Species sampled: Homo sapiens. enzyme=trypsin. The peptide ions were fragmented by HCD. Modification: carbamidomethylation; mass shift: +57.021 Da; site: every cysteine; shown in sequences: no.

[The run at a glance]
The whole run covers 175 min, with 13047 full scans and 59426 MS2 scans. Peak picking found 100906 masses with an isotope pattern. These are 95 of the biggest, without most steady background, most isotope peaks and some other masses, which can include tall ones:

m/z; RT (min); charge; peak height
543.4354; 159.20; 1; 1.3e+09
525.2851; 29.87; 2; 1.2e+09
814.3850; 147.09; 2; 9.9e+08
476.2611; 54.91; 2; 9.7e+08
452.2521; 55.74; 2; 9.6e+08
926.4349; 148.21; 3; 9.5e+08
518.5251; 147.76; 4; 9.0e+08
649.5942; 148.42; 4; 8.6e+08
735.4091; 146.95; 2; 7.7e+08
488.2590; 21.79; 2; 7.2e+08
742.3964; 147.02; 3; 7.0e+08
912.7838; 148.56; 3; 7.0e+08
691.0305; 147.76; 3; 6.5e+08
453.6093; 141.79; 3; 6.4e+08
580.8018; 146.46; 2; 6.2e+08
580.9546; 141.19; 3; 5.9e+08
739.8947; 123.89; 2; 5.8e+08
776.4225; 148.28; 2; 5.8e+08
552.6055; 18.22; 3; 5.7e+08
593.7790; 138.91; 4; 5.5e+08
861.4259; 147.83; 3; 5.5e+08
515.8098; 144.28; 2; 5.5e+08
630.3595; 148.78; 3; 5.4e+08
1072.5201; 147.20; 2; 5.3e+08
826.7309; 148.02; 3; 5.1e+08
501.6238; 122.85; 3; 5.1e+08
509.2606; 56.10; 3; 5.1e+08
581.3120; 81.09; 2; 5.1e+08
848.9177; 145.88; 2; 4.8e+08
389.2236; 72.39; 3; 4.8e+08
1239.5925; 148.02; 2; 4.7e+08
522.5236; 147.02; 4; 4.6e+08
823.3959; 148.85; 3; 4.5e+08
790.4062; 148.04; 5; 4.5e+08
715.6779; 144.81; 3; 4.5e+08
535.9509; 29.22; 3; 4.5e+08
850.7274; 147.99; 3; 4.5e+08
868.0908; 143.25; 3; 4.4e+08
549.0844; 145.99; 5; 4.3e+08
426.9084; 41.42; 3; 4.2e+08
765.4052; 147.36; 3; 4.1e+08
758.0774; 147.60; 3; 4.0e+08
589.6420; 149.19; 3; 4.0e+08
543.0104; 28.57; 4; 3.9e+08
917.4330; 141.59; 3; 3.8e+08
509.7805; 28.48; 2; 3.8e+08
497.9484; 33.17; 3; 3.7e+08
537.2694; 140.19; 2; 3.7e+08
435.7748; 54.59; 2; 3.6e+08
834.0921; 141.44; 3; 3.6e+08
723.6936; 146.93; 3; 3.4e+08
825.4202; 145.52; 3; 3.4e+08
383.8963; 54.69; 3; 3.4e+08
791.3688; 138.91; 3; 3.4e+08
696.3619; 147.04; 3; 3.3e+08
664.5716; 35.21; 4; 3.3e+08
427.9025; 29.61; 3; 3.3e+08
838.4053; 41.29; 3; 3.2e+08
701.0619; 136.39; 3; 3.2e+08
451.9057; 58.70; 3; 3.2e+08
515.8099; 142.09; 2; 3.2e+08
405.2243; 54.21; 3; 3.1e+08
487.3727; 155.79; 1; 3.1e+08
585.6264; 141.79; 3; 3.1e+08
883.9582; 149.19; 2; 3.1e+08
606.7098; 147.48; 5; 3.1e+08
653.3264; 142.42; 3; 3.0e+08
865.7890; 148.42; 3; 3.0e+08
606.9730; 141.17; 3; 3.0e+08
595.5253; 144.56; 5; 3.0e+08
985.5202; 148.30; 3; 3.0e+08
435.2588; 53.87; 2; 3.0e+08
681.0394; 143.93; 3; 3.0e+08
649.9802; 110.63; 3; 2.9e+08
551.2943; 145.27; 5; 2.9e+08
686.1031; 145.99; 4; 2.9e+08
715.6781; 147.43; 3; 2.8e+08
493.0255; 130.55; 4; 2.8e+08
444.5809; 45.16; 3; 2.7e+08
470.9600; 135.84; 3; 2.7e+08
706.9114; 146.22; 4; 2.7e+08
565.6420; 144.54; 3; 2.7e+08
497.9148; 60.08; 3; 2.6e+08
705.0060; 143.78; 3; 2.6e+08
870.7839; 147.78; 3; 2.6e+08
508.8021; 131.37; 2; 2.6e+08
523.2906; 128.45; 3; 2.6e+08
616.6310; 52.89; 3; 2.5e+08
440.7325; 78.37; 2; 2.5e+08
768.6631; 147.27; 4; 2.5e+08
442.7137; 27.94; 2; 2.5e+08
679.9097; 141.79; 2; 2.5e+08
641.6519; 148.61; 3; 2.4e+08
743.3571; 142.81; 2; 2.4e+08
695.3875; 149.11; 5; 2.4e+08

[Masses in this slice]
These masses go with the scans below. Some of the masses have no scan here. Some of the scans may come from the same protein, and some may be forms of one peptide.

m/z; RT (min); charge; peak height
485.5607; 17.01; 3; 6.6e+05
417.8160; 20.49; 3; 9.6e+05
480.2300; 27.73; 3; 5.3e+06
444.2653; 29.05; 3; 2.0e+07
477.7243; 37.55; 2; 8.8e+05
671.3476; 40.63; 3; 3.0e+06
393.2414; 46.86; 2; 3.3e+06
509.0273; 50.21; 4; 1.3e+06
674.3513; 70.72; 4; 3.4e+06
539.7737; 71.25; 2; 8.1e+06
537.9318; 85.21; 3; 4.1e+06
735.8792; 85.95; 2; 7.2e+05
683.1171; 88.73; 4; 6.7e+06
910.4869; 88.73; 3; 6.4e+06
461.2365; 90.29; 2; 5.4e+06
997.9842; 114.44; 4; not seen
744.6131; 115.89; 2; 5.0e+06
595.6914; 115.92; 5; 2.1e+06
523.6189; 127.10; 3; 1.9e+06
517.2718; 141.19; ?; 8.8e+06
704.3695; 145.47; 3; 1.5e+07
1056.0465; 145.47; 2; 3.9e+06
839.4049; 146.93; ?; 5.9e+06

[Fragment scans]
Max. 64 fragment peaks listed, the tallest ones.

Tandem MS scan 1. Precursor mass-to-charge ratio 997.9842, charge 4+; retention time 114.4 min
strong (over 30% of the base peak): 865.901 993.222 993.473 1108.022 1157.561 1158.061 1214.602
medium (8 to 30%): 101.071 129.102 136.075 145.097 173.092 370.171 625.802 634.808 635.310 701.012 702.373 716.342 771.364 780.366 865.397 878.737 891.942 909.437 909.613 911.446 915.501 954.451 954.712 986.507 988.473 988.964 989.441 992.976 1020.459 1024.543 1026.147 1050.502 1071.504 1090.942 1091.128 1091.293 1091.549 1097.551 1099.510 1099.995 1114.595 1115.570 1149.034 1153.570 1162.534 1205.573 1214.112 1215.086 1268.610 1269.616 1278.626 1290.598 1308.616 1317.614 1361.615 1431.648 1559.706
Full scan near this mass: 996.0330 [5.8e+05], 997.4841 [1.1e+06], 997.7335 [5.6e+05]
Peptide: TATQTGHTLLEDYQ[Deamidated]IVDNSQRENQEGAANVNVRGEK picked at isotope +2 (confidence 40%); alternatively TATQTGHTLLEDYQIVDNSQRENQEGAANVNVRGEK picked at isotope +3 (confidence 35%); alternatively TATQTGHTLLEDYQIVDN[Deamidated]SQRENQEGAANVNVRGEK picked at isotope +2 (confidence 5%); alternatively other (confidence 20%)
Fragment assignments (best match): y(21)++ iso1 at 1158.061, y(18)++ at 993.473, y(21)++ at 1157.561, prec-NH3++++ at 993.222, y(20)++ at 1108.022, immonium Y at 136.075, b(12)++ iso1 at 635.310, prec-H2O++++ at 992.976, y(23)-H2O++ at 1269.616, b(8)-H2O at 780.366, y(22)++ at 1214.112, b(12) at 1268.610, b(12)++ at 634.808, y(8) at 915.501, b(2) at 173.092, y(11) at 1114.595, b(13)++ at 716.342, y(21)-NH3++ at 1149.034, b(10) at 1024.543, b(23)++ at 1308.616, a(2) at 145.097, immonium Q at 101.071, y(19)++ at 1050.502, y(23)++ at 1278.626, y(29)+++ at 1097.551, b(9) at 911.446, y(20)-NH3++ at 1099.510, y(1)-H2O at 129.102, b(13) at 1431.648, y(26)+++ at 988.473, b(12)-H2O++ at 625.802, b(11) at 1153.570, y(22)-NH3++ at 1205.573, b(20)-H2O++ at 1099.995, y(27)+++ at 1026.147

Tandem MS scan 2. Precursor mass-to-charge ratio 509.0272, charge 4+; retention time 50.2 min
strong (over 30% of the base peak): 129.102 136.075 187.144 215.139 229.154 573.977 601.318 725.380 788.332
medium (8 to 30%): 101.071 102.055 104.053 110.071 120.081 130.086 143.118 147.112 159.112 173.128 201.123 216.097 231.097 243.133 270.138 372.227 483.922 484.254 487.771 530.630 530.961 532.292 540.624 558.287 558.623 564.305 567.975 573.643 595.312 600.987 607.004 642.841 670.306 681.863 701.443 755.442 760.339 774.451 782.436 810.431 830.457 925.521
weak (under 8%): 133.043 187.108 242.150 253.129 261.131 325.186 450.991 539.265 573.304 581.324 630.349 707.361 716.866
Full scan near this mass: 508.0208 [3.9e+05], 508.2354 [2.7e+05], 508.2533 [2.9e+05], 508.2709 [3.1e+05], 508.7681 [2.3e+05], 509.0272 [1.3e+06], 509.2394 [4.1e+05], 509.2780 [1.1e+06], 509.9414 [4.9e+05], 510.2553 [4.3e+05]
Peptide: TLQAGLSSNHVSHGEVLRK (confidence 99%)
Fragment assignments: a(2) at 187.144, y(1)-H2O at 129.102, y(13)++ at 725.380, b(2) at 215.139, immonium Q at 101.071, immonium H at 110.071, y(1) at 147.112, y(13)+++ iso1 at 484.254, y(15)++ at 810.431, y(1)-NH3 at 130.086, y(13)+++ at 483.922, immonium E at 102.055, y(8) at 925.521, y(15)+++ at 540.624, y(12)++ at 681.863, y(16)+++ at 564.305, y(13)-NH3++ at 716.866, b(3)-H2O at 325.186, y(10)++ at 581.324, AGL internal at 242.150

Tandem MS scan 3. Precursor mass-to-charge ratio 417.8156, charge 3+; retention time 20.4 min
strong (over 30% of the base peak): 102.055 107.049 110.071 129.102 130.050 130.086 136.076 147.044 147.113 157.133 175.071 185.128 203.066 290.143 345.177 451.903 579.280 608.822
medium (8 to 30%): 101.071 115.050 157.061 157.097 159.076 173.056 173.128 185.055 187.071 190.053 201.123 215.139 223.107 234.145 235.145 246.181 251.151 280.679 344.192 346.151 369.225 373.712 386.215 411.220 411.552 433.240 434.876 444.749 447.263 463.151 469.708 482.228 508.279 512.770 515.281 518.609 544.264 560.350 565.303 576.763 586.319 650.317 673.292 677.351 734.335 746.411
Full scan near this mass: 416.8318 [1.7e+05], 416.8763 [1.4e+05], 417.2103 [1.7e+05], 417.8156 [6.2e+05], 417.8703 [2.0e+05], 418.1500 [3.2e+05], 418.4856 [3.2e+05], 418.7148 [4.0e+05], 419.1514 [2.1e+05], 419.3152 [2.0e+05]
Peptide: unknown

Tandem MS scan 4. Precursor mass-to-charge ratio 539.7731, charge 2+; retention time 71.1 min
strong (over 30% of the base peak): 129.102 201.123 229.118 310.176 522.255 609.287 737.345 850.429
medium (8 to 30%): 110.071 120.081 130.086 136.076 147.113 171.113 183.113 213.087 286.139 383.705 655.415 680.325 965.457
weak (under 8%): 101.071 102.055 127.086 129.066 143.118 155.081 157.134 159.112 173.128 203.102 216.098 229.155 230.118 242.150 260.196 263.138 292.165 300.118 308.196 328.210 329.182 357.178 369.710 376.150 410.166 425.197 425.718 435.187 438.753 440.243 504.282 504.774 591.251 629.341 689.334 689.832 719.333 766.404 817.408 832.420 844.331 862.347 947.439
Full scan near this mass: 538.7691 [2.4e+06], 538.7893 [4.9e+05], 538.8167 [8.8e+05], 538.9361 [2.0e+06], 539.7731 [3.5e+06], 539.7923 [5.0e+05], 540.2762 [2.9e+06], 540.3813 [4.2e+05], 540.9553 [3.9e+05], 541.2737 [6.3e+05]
Peptide: LDLGASPDYK (confidence 99%)
Fragment assignments: y(7) at 737.345, b(2) at 229.118, a(2) at 201.123, y(4) at 522.255, y(8) at 850.429, y(2) at 310.176, y(1)-H2O at 129.102, y(5) at 609.287, y(9) at 965.457, y(6) at 680.325, y(1) at 147.113, LG internal at 171.113, y(1)-NH3 at 130.086, DLG internal at 286.139, PD internal at 213.087, immonium Y at 136.076, SPD internal at 300.118, LGA internal at 242.150, DLGA internal at 357.178, PDY internal at 376.150, y(8)-H2O at 832.420, y(7)-H2O at 719.333, LG-CO internal at 143.118, y(2)-H2O at 292.165, GA internal at 129.066, GA-CO internal at 101.071, GAS internal at 216.098, LGAS internal at 329.182, y(9)-H2O at 947.439, y(8)++ at 425.718

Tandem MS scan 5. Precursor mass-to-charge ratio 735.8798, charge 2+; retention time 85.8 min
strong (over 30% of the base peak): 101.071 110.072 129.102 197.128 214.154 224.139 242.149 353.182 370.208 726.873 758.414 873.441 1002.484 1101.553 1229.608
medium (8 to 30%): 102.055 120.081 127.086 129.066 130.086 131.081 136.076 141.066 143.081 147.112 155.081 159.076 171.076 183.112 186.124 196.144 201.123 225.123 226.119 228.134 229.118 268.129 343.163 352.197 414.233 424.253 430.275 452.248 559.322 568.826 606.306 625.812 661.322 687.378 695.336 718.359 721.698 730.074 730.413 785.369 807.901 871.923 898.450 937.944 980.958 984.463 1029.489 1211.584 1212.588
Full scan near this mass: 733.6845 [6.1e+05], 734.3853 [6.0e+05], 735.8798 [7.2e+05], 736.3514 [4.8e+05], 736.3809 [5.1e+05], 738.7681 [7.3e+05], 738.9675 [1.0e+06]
Peptide: QLQVEDAQERAAL (confidence 99%)
Fragment assignments: y(9) at 1002.484, b(3)-NH3 at 353.182, prec-H2O++ at 726.873, y(10) at 1101.553, y(11) at 1229.608, y(8) at 873.441, y(7) at 758.414, a(1) at 101.071, a(2) at 214.154, b(2) at 242.149, b(3) at 370.208, b(2)-H2O at 224.139, b(3)-H2O at 352.197, y(11)-NH3 at 1212.588, b(2)-NH3 at 225.123, y(6) at 687.378, y(11)-H2O++ at 606.306, y(5) at 559.322, b(6)-H2O at 695.336, y(4) at 430.275, AA internal at 143.081, VE internal at 229.118, VE-CO internal at 201.123, b(4)-NH3 at 452.248, b(12)-H2O++ at 661.322, b(11)-H2O++ at 625.812, immonium E at 102.055, QV internal at 228.134

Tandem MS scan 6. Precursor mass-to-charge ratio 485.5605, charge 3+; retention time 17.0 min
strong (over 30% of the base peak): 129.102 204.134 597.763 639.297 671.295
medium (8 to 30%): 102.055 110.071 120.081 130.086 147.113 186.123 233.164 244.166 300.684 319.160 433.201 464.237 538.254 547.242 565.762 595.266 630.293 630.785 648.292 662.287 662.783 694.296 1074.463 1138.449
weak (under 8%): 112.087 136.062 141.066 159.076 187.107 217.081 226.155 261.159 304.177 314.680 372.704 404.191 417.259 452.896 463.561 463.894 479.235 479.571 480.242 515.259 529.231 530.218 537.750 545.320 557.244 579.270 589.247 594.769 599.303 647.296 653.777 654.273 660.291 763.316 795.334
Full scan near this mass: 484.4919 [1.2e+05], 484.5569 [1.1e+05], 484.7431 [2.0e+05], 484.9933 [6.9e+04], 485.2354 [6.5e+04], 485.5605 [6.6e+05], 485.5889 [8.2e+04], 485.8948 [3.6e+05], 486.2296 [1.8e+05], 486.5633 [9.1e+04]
Peptide: IFRQM[Oxidation]DTNNDGK (confidence 99%)
Fragment assignments: y(11)++ at 671.295, y(2) at 204.134, y(11)-CH4SO++ at 639.297, y(1)-H2O at 129.102, y(10)++ at 597.763, immonium F at 120.081, a(2) at 233.164, y(10)-CH4SO++ at 565.762, y(11)-NH3++ at 662.783, y(1) at 147.113, y(6) at 648.292, y(11)-H2O++ at 662.287, y(5) at 547.242, y(3) at 319.160, y(1)-NH3 at 130.086, y(4) at 433.201, y(2)-H2O at 186.123, y(10)-NH3++ at 589.247, y(7) at 763.316, FR internal at 304.177, b(4) at 545.320, FRQM[Oxidation] internal at 579.270, b(3) at 417.259, b(2) at 261.159, immonium R-NH3 at 112.087, y(5)-H2O at 529.231, DT internal at 217.081, y(2)-NH3 at 187.107, b(6)++ at 404.191, y(5)-NH3 at 530.218

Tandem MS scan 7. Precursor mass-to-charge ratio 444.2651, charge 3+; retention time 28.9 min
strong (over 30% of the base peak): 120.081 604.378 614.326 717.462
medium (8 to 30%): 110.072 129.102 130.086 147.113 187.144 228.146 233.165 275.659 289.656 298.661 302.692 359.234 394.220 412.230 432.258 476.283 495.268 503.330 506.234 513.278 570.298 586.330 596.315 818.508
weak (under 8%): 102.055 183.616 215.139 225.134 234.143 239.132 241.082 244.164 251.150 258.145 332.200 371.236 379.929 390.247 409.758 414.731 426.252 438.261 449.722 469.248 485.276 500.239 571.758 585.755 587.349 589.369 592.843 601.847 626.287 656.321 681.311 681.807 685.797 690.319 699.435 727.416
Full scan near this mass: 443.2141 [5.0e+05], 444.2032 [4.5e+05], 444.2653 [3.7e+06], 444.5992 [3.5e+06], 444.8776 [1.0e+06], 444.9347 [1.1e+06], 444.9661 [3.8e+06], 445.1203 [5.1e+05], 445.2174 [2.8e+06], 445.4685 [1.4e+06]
Peptide: RAPSTTLTLRSK (confidence 99%)
Fragment assignments: y(5) at 604.378, b(6) at 614.326, y(6) at 717.462, y(4) at 503.330, b(5)-H2O at 495.268, b(5) at 513.278, b(6)-H2O at 596.315, y(1)-H2O at 129.102, b(4) at 412.230, y(1) at 147.113, b(6)-H2O++ at 298.661, y(7) at 818.508, y(1)-NH3 at 130.086, y(5)++ at 302.692, y(6)++ at 359.234, b(4)-H2O at 394.220, TL-CO internal at 187.144, a(6) at 586.330, b(2) at 228.146, prec-H2O+++ at 438.261, b(7) at 727.416, y(3) at 390.247, y(5)-NH3 at 587.349, TL internal at 215.139, y(7)++ at 409.758, b(11)++ at 592.843, y(2) at 234.143, b(8)++ at 414.731

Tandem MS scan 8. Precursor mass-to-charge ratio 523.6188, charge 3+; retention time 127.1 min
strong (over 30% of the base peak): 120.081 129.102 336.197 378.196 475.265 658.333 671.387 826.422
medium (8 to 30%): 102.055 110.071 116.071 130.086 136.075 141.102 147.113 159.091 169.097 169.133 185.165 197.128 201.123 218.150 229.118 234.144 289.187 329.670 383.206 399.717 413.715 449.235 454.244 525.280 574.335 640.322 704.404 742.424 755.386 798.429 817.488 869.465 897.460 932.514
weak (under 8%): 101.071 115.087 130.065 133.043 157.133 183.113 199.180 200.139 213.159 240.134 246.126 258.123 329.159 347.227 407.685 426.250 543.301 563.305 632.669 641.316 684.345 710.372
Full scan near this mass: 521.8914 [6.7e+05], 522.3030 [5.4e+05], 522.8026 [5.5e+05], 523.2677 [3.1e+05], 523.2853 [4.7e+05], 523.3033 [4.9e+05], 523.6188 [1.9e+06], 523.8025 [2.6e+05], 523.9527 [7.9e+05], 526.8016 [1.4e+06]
Peptide: CLRLDPAAPVWAAK picked at isotope +1 (confidence 99%)
Fragment assignments: b(5) at 658.333, y(6) at 671.387, y(6)++ at 336.197, b(7) at 826.422, b(6)++ at 378.196, y(4) at 475.265, y(1)-H2O at 129.102, PV-CO internal at 169.133, b(5)++ at 329.670, y(1) at 147.113, y(7) at 742.424, immonium W at 159.091, b(8) at 897.460, APVW internal at 454.244, PV internal at 197.128, y(2) at 218.150, PVWAA internal at 525.280, a(8) at 869.465, y(5) at 574.335, b(7)++ at 413.715, y(1)-NH3 at 130.086, y(3) at 289.187, b(6) at 755.386, PVW internal at 383.206, y(2)-NH3 at 201.123, LD internal at 229.118, a(7) at 798.429, PA-CO internal at 141.102, PA internal at 169.097, y(13)++ at 704.404, b(8)++ at 449.235, a(2) at 246.126, a(1) at 133.043, PAA internal at 240.134, b(4) at 543.301, WA internal at 258.123, WAA internal at 329.159, y(2)-H2O at 200.139

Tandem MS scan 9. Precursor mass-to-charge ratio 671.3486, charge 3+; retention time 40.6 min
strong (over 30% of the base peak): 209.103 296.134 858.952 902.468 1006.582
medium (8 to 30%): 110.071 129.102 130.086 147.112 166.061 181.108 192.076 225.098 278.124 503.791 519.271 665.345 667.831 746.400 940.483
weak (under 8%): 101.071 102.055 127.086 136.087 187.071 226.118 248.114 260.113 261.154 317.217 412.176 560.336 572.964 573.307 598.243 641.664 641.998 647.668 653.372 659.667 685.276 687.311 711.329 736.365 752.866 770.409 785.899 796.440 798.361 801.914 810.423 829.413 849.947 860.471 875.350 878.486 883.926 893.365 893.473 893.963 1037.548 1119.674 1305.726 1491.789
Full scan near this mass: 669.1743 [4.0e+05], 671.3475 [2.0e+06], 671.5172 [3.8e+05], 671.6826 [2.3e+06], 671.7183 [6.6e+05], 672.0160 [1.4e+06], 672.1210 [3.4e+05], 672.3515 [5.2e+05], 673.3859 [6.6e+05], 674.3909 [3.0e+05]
Peptide: AHSPQGEGEIPLHRGEAVK (confidence 99%)
Fragment assignments: b(2) at 209.103, y(16)++ at 858.952, b(3) at 296.134, y(17)++ at 902.468, y(9) at 1006.582, b(3)-H2O at 278.124, y(9)++ at 503.791, a(2) at 181.108, y(1) at 147.112, prec-H2O+++ at 665.345, immonium H at 110.071, y(1)-H2O at 129.102, y(1)-NH3 at 130.086, y(14)++ at 746.400, HS internal at 225.098, y(17)-NH3++ at 893.963, b(9) at 893.365, PQ internal at 226.118, y(10)++ at 560.336, PQGEGE internal at 598.243, y(18)+++ at 647.668, immonium Q at 101.071, y(16)-H2O++ at 849.947, y(15)-NH3++ at 801.914, y(7) at 796.440, y(14) at 1491.789, y(12) at 1305.726, y(15)++ at 810.423, GE internal at 187.071, y(3) at 317.217, immonium E at 102.055, b(17)++ at 883.926

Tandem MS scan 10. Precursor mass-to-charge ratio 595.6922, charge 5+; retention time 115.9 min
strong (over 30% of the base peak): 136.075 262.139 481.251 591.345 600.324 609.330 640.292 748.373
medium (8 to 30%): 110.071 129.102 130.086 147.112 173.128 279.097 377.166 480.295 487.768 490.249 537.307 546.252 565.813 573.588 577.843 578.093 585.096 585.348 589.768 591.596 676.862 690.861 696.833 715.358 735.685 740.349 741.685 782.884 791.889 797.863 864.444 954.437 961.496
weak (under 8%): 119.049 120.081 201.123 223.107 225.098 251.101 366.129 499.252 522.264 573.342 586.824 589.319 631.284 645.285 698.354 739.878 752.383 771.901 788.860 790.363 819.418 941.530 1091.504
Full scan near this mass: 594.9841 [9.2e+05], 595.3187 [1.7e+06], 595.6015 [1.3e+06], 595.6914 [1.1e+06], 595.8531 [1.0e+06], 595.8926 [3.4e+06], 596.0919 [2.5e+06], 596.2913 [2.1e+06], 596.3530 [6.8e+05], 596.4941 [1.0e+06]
Peptide: RLFRHYTVGSYDSLTSHSDYVIDDK (confidence 99%)
Fragment assignments: immonium Y at 136.075, b(10)++ at 609.330, b(10)-H2O++ at 600.324, b(12)++ at 748.373, y(2) at 262.139, y(11)++ at 640.292, b(9)++ at 565.813, y(4) at 490.249, b(11)++ at 690.861, b(13)-H2O++ at 782.884, y(13)++ at 740.349, y(3) at 377.166, y(1) at 147.112, y(14)++ at 797.863, TV-CO internal at 173.128, y(8) at 954.437, y(9)++ at 546.252, y(1)-H2O at 129.102, b(19)+++ at 741.685, b(13)++ at 791.889, y(12)++ at 696.833, b(7)++ at 487.768, immonium H at 110.071, y(1)-NH3 at 130.086, YD internal at 279.097, y(10)++ at 589.768, b(8)++ at 537.307, y(14)-H2O++ at 788.860, TV internal at 201.123, y(5) at 589.319, y(11)-H2O++ at 631.284, y(6) at 752.383, immonium F at 120.081, SY internal at 251.101, y(9) at 1091.504, SYD internal at 366.129, SH internal at 225.098, SY-CO internal at 223.107, b(12)+++ at 499.252

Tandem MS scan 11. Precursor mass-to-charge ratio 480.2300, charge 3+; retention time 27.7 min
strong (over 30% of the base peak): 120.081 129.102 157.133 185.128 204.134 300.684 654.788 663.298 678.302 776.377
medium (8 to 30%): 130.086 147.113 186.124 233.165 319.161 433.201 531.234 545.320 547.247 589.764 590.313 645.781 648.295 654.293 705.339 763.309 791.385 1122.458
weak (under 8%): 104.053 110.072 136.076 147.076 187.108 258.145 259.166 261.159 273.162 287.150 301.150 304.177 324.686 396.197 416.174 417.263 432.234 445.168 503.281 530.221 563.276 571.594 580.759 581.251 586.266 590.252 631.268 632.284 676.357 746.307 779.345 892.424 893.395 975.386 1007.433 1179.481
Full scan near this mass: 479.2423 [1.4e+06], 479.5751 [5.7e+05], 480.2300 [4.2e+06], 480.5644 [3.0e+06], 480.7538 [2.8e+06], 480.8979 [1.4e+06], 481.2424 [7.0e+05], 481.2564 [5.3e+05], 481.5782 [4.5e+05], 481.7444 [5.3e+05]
Relative to scan 6, the neutral mass is about 15.99 Da lighter. The peaks in common include that scan's b(3), b(4), y(1), y(2), y(3), y(4), y(5) and y(6). Moved by the same mass, divided by the ion's charge: scan 6's b(6)++ to 396.197, y(10)++ to 589.764, y(11)++ to 663.298.
Peptide: IFRQMDTNNDGK (confidence 99%)
Fragment assignments: y(11)++ at 663.298, y(2) at 204.134, y(1)-H2O at 129.102, immonium F at 120.081, y(11)-NH3++ at 654.788, y(6) at 648.295, y(10)++ at 589.764, y(11)-H2O++ at 654.293, y(5) at 547.247, a(2) at 233.165, y(1) at 147.113, y(3) at 319.161, b(6) at 791.385, RQMD internal at 531.234, y(1)-NH3 at 130.086, y(4) at 433.201, b(4) at 545.320, y(2)-H2O at 186.124, y(10)-NH3++ at 581.251, y(5)-NH3 at 530.221, FRQ internal at 432.234, FR internal at 304.177, y(4)-NH3 at 416.174, b(3) at 417.263, FRQM internal at 563.276, immonium M at 104.053, b(6)++ at 396.197, y(10)-H2O++ at 580.759, y(6)-NH3 at 631.268, b(5) at 676.357, b(2) at 261.159, b(4)++ at 273.162, y(3)-H2O at 301.150, DTNN internal at 445.168, y(2)-NH3 at 187.108

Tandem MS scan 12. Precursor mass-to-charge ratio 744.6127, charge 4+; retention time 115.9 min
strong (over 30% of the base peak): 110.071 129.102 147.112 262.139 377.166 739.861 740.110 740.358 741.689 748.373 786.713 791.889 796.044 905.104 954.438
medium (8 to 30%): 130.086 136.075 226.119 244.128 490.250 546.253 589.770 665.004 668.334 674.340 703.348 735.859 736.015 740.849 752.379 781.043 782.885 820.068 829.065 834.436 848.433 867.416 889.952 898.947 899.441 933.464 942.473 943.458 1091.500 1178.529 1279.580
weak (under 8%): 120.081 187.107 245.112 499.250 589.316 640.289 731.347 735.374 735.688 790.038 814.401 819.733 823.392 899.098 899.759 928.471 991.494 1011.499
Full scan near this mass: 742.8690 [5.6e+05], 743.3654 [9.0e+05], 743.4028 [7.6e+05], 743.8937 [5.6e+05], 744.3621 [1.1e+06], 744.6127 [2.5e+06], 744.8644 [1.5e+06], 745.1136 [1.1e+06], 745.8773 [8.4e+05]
Peptide: RLFRHYTVGSYDSLTSHSDYVIDDK picked at isotope +1 (confidence 99%)
Fragment assignments: y(2) at 262.139, b(12)++ at 748.373, b(19)+++ at 741.689, prec-NH3++++ iso1 at 740.358, b(20)+++ at 796.044, prec-NH3++++ at 740.110, immonium H at 110.071, y(1) at 147.112, y(8) at 954.438, prec-H2O++++ at 739.861, b(23)+++ at 905.104, y(3) at 377.166, y(1)-H2O at 129.102, b(13)++ at 791.889, b(21)+++ at 829.065, b(16)-H2O++ at 933.464, b(13)-H2O++ at 782.885, immonium Y at 136.075, y(9)++ at 546.253, b(16)++ at 942.473, y(1)-NH3 at 130.086, b(14)++ at 848.433, y(4) at 490.250, y(7) at 867.416, y(10) at 1178.529, b(18)+++ at 703.348, b(15)-H2O++ at 889.952, y(9) at 1091.500, y(6) at 752.379, y(10)++ at 589.770, y(11) at 1279.580, b(17)+++ at 674.340, y(2)-H2O at 244.128, y(11)++ at 640.289, y(5) at 589.316, immonium F at 120.081, y(2)-NH3 at 245.112, y(13)-H2O++ at 731.347, b(12)+++ at 499.250

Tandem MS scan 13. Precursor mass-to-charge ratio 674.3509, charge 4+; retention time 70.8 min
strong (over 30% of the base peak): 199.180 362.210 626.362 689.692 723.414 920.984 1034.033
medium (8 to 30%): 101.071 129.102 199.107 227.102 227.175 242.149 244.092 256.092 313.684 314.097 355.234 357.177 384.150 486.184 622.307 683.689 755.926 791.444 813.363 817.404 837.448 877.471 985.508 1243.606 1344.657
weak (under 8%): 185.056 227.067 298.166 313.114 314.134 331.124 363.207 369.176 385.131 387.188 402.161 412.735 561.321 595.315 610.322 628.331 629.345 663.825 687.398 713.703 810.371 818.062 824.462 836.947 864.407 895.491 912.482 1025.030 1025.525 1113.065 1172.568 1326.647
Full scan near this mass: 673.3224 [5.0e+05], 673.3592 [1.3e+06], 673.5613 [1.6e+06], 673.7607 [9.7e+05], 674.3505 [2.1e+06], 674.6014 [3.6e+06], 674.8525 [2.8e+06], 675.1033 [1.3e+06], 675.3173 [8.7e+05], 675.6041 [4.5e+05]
Peptide: ILQDSAPESGDAPRPPPAATPPERPK (confidence 99%)
Fragment assignments: y(6)++ at 362.210, y(6) at 723.414, y(5) at 626.362, a(2) at 199.180, y(20)+++ at 689.692, y(20)++ at 1034.033, y(18)++ at 920.984, PE internal at 227.102, b(2) at 227.175, immonium Q at 101.071, y(15)++ at 791.444, QD internal at 244.092, TP internal at 199.107, y(19)++ at 985.508, y(14)++ at 755.926, y(17)++ at 877.471, y(5)++ at 313.684, PESGD internal at 486.184, y(1)-H2O at 129.102, LQ internal at 242.149, LQD internal at 357.177, b(3) at 355.234, QDS internal at 331.124, y(7)++ at 412.735, y(20)-NH3++ at 1025.525, QDSA internal at 402.161, PES internal at 314.134, b(6) at 628.331, y(7) at 824.462, y(12)++ at 629.345, QDS-H2O internal at 313.114, b(6)-H2O at 610.322, y(20)-H2O++ at 1025.030, y(8) at 895.491, y(22)++ at 1113.065

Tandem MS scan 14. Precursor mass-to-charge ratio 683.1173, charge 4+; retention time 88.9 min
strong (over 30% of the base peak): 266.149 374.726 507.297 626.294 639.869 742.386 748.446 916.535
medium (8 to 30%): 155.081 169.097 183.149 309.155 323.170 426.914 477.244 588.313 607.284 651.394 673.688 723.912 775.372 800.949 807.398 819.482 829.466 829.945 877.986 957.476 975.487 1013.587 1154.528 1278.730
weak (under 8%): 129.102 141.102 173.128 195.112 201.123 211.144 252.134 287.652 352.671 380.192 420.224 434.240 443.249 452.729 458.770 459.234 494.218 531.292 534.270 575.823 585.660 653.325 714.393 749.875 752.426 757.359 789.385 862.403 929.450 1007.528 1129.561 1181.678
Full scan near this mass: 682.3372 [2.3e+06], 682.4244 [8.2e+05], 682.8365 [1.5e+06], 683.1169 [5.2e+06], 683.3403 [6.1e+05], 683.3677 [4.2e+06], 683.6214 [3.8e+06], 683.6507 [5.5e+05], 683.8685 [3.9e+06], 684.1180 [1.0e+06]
Peptide: ISPSGPGGPGPAPGPGPAPPAPPAPPPRGPK (confidence 99%)
Fragment assignments: y(10)++ at 507.297, y(13)++ at 639.869, y(7) at 748.446, y(7)++ at 374.726, y(9) at 916.535, PAP internal at 266.149, y(19)++ at 877.986, b(12) at 975.487, y(10) at 1013.587, PGPAPG internal at 477.244, y(17)++ at 800.949, PGGP internal at 309.155, y(6) at 651.394, PGPA internal at 323.170, y(18)++ at 829.466, b(10) at 807.398, b(12)-H2O at 957.476, y(15)++ at 723.912, GP internal at 155.081, y(13) at 1278.730, y(13)+++ at 426.914, PA internal at 169.097, y(8) at 819.482, PGPAP internal at 420.224, b(8) at 653.325, PP internal at 195.112, PAPPAP internal at 531.292, b(14) at 1129.561, y(9)++ at 458.770, b(2) at 201.123, a(2) at 173.128, y(12) at 1181.678, b(10)-H2O at 789.385, PA-CO internal at 141.102, y(16)++ at 752.426, y(19)+++ at 585.660, y(1)-H2O at 129.102, PGP internal at 252.134, PAPPA internal at 434.240

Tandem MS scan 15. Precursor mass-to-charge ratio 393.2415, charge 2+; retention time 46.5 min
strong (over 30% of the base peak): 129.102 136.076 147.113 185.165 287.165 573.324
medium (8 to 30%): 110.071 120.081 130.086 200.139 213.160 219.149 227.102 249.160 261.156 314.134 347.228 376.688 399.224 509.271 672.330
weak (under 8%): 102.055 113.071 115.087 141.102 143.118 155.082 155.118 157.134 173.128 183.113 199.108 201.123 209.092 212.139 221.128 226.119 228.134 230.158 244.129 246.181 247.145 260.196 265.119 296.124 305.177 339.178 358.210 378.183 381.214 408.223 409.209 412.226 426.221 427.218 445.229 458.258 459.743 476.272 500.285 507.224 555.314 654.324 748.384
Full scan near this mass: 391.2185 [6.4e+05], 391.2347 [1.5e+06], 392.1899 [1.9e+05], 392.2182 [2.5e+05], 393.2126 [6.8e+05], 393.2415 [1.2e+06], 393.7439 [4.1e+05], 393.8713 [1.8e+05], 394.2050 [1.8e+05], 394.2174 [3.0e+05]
Peptide: LVPESLK (confidence 99%)
Fragment assignments: y(5) at 573.324, a(2) at 185.165, y(5)++ at 287.165, y(1) at 147.113, y(1)-H2O at 129.102, y(3) at 347.228, y(1)-NH3 at 130.086, PES internal at 314.134, b(2) at 213.160, PE internal at 227.102, y(4) at 476.272, PESL internal at 427.218, SL-CO internal at 173.128, y(5)-H2O at 555.314, y(2) at 260.196, PE-CO internal at 199.108, SL internal at 201.123, SL-H2O internal at 183.113, PES-H2O internal at 296.124, immonium E at 102.055, y(4)-H2O at 458.258, PE-H2O internal at 209.092

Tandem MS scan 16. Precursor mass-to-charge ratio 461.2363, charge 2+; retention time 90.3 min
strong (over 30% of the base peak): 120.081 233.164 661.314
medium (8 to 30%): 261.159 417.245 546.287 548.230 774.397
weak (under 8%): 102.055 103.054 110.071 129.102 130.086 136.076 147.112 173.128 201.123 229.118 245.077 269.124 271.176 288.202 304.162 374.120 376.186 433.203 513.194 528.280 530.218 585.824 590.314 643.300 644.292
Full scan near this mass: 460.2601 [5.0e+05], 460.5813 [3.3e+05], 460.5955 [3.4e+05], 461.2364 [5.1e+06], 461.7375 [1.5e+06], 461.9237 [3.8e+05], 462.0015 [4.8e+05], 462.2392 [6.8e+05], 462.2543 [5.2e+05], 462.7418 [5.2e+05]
Peptide: FLDEERL (confidence 99%)
Fragment assignments: immonium F at 120.081, y(5) at 661.314, a(2) at 233.164, y(6) at 774.397, y(4) at 546.287, y(3) at 417.245, b(2) at 261.159, y(2) at 288.202, y(5)-H2O at 643.300, DEER internal at 530.218, y(5)-NH3 at 644.292, y(4)-H2O at 528.280, y(2)-NH3 at 271.176, LD-CO internal at 201.123, b(3) at 376.186, DE internal at 245.077, LD internal at 229.118, DEE internal at 374.120, immonium E at 102.055

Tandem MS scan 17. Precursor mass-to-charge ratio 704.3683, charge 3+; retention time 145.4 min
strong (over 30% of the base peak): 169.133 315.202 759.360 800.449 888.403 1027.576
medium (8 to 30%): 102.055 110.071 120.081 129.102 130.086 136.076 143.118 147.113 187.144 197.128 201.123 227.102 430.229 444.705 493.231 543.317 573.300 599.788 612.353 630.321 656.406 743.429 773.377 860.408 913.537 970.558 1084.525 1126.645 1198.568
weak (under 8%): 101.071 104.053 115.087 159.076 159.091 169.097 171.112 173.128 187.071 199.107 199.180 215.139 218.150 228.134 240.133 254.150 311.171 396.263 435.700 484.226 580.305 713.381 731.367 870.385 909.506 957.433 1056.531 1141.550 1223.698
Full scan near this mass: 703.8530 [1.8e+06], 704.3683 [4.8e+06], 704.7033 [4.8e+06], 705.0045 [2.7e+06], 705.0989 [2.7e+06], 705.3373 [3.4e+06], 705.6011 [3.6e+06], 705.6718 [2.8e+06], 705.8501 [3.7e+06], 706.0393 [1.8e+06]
Peptide: DTRSLGEEPVGGLGSLLDPAK (confidence 99%)
Fragment assignments: b(8) at 888.403, y(3) at 315.202, y(11) at 1027.576, y(8) at 800.449, PV-CO internal at 169.133, b(7) at 759.360, b(12) at 1198.568, y(1)-H2O at 129.102, y(4) at 430.229, y(1) at 147.113, b(9)++ at 493.231, y(10) at 970.558, EP internal at 227.102, y(13)++ at 612.353, y(7) at 743.429, b(10) at 1084.525, a(8) at 860.408, y(5) at 543.317, LG-CO internal at 143.118, immonium E at 102.055, b(5) at 573.300, PV internal at 197.128, y(2)-NH3 at 201.123, b(6) at 630.321, b(12)++ at 599.788, b(8)++ at 444.705, y(12) at 1126.645, y(1)-NH3 at 130.086, y(9) at 913.537, LG internal at 171.112, PVG internal at 254.150, a(10) at 1056.531, b(11) at 1141.550, y(13) at 1223.698, b(9)-H2O++ at 484.226, GE internal at 187.071, b(8)-H2O++ at 435.700, y(2) at 218.150, GGL internal at 228.134, EP-CO internal at 199.107, PVGG internal at 311.171, a(7) at 731.367, PA internal at 169.097, GE-CO internal at 159.076

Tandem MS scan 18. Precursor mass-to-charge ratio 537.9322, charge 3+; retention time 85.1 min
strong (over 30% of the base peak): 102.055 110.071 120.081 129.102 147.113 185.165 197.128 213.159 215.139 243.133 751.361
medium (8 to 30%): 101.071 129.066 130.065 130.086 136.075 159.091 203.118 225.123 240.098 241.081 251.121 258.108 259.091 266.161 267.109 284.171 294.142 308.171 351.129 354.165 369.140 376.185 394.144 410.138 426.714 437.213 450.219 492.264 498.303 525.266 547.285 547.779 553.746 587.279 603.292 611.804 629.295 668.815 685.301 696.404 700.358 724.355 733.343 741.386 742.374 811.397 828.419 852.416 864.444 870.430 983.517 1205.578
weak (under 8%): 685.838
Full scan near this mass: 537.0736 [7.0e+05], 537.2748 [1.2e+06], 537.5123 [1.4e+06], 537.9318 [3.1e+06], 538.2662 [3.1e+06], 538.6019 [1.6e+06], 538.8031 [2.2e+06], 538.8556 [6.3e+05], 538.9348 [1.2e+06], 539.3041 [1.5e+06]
Peptide: KFMDYVQLHSTDK (confidence 99%)
Fragment assignments: y(1)-H2O at 129.102, immonium H at 110.071, y(1) at 147.113, immonium F at 120.081, y(1)-NH3 at 130.086, immonium Y at 136.075, immonium Q at 101.071, y(5) at 587.279, y(6) at 700.358, y(7) at 828.419, b(5) at 685.301, y(4) at 450.219, y(10)++ at 603.292, MDY internal at 410.138, b(12)++ at 733.343, y(11)++ at 668.815, y(7)-NH3 at 811.397, y(10) at 1205.578, FMD internal at 394.144, y(5)++ at 294.142
Probably co-isolated: ELEEQLENETLHK (3+), giving b(2) at 243.133, y(2) at 284.171, y(4) at 498.303, y(6) at 741.386, y(7) at 870.430, y(8) at 983.517

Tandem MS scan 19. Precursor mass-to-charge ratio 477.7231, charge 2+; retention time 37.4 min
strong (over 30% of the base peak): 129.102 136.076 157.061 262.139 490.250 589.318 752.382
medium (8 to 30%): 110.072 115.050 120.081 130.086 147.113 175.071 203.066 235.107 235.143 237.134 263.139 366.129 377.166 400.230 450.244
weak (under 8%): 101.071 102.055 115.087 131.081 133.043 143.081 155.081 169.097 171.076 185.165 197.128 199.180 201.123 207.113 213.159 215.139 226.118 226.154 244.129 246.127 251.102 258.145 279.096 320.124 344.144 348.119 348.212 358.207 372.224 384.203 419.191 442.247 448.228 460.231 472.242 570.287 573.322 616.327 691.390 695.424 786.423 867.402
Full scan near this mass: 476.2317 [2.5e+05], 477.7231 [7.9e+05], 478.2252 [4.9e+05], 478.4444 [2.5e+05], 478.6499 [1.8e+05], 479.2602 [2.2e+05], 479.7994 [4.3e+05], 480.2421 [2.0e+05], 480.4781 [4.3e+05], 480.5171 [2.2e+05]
Relative to scan 10, the neutral mass is about 2019.99 Da lighter. Shared peaks include scan 10's y(1), y(2), y(3), y(4), y(5) and y(6).
Peptide: SDYVIDDK (confidence 99%)
Fragment assignments: immonium Y at 136.076, y(4) at 490.250, y(2) at 262.139, y(1)-H2O at 129.102, y(6) at 752.382, y(5) at 589.318, y(3) at 377.166, a(2) at 175.071, b(2) at 203.066, y(1) at 147.113, YV-CO internal at 235.143, b(3) at 366.129, y(1)-NH3 at 130.086, YV internal at 263.139, DY-CO internal at 251.102, VI-CO internal at 185.165, y(7) at 867.402, DY internal at 279.096, y(2)-H2O at 244.129, IDD internal at 344.144, VI internal at 213.159, b(3)-H2O at 348.119, y(4)-H2O at 472.242

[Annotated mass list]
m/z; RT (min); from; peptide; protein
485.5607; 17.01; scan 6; IFRQM[Oxidation]DTNNDGK; HPCA (or a close relative)
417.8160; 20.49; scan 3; unknown; -
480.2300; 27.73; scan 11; IFRQMDTNNDGK; HPCA (or a close relative)
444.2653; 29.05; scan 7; RAPSTTLTLRSK; SHANK3
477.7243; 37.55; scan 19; SDYVIDDK; SHANK3
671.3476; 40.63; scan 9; AHSPQGEGEIPLHRGEAVK; SHANK3
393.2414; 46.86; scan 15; LVPESLK; SPART
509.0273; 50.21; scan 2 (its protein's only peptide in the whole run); TLQAGLSSNHVSHGEVLRK; ELP1 (rests on one peptide)
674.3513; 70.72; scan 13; ILQDSAPESGDAPRPPPAATPPERPK; SHANK3
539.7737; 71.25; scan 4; LDLGASPDYK; SHANK3
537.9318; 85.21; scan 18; KFMDYVQLHSTDK; SHANK3
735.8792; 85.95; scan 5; QLQVEDAQERAAL; SHANK3
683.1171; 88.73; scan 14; ISPSGPGGPGPAPGPGPAPPAPPAPPPRGPK; SHANK3
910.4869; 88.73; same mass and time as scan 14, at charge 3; ISPSGPGGPGPAPGPGPAPPAPPAPPPRGPK; SHANK3
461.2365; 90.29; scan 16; FLDEERL; SHANK3 (or a close relative)
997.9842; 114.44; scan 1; TATQTGHTLLEDYQ[Deamidated]IVDNSQRENQEGAANVNVRGEK picked at isotope +2 (uncertain); SPART
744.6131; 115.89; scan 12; RLFRHYTVGSYDSLTSHSDYVIDDK picked at isotope +1; SHANK3
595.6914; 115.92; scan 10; RLFRHYTVGSYDSLTSHSDYVIDDK; SHANK3
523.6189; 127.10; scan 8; CLRLDPAAPVWAAK picked at isotope +1; SHANK3
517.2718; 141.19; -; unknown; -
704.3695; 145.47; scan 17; DTRSLGEEPVGGLGSLLDPAK; SHANK3
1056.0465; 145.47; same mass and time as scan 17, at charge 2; DTRSLGEEPVGGLGSLLDPAK; SHANK3
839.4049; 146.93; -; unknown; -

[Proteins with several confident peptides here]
- Scans 1 and 15: 2 peptides of Spartin (SPART, Q8N0X7). These scans cover residues 520-526 and 616-651 of its 666 residues.
- Scans 4, 5, 7, 8, 9, 10, 12, 13, 14, 16, 17, 18 and 19: 12 peptides of SH3 and multiple ankyrin repeat domains protein 3 (SHANK3, Q9BYB0). These scans cover residues 98-111, 142-148, 193-205, 278-287, 509-539, 556-574, 621-645, 758-769, 969-994, 1032-1044 and 1582-1602 of its 1806 residues. 1 of the peptides could also come from a close relative.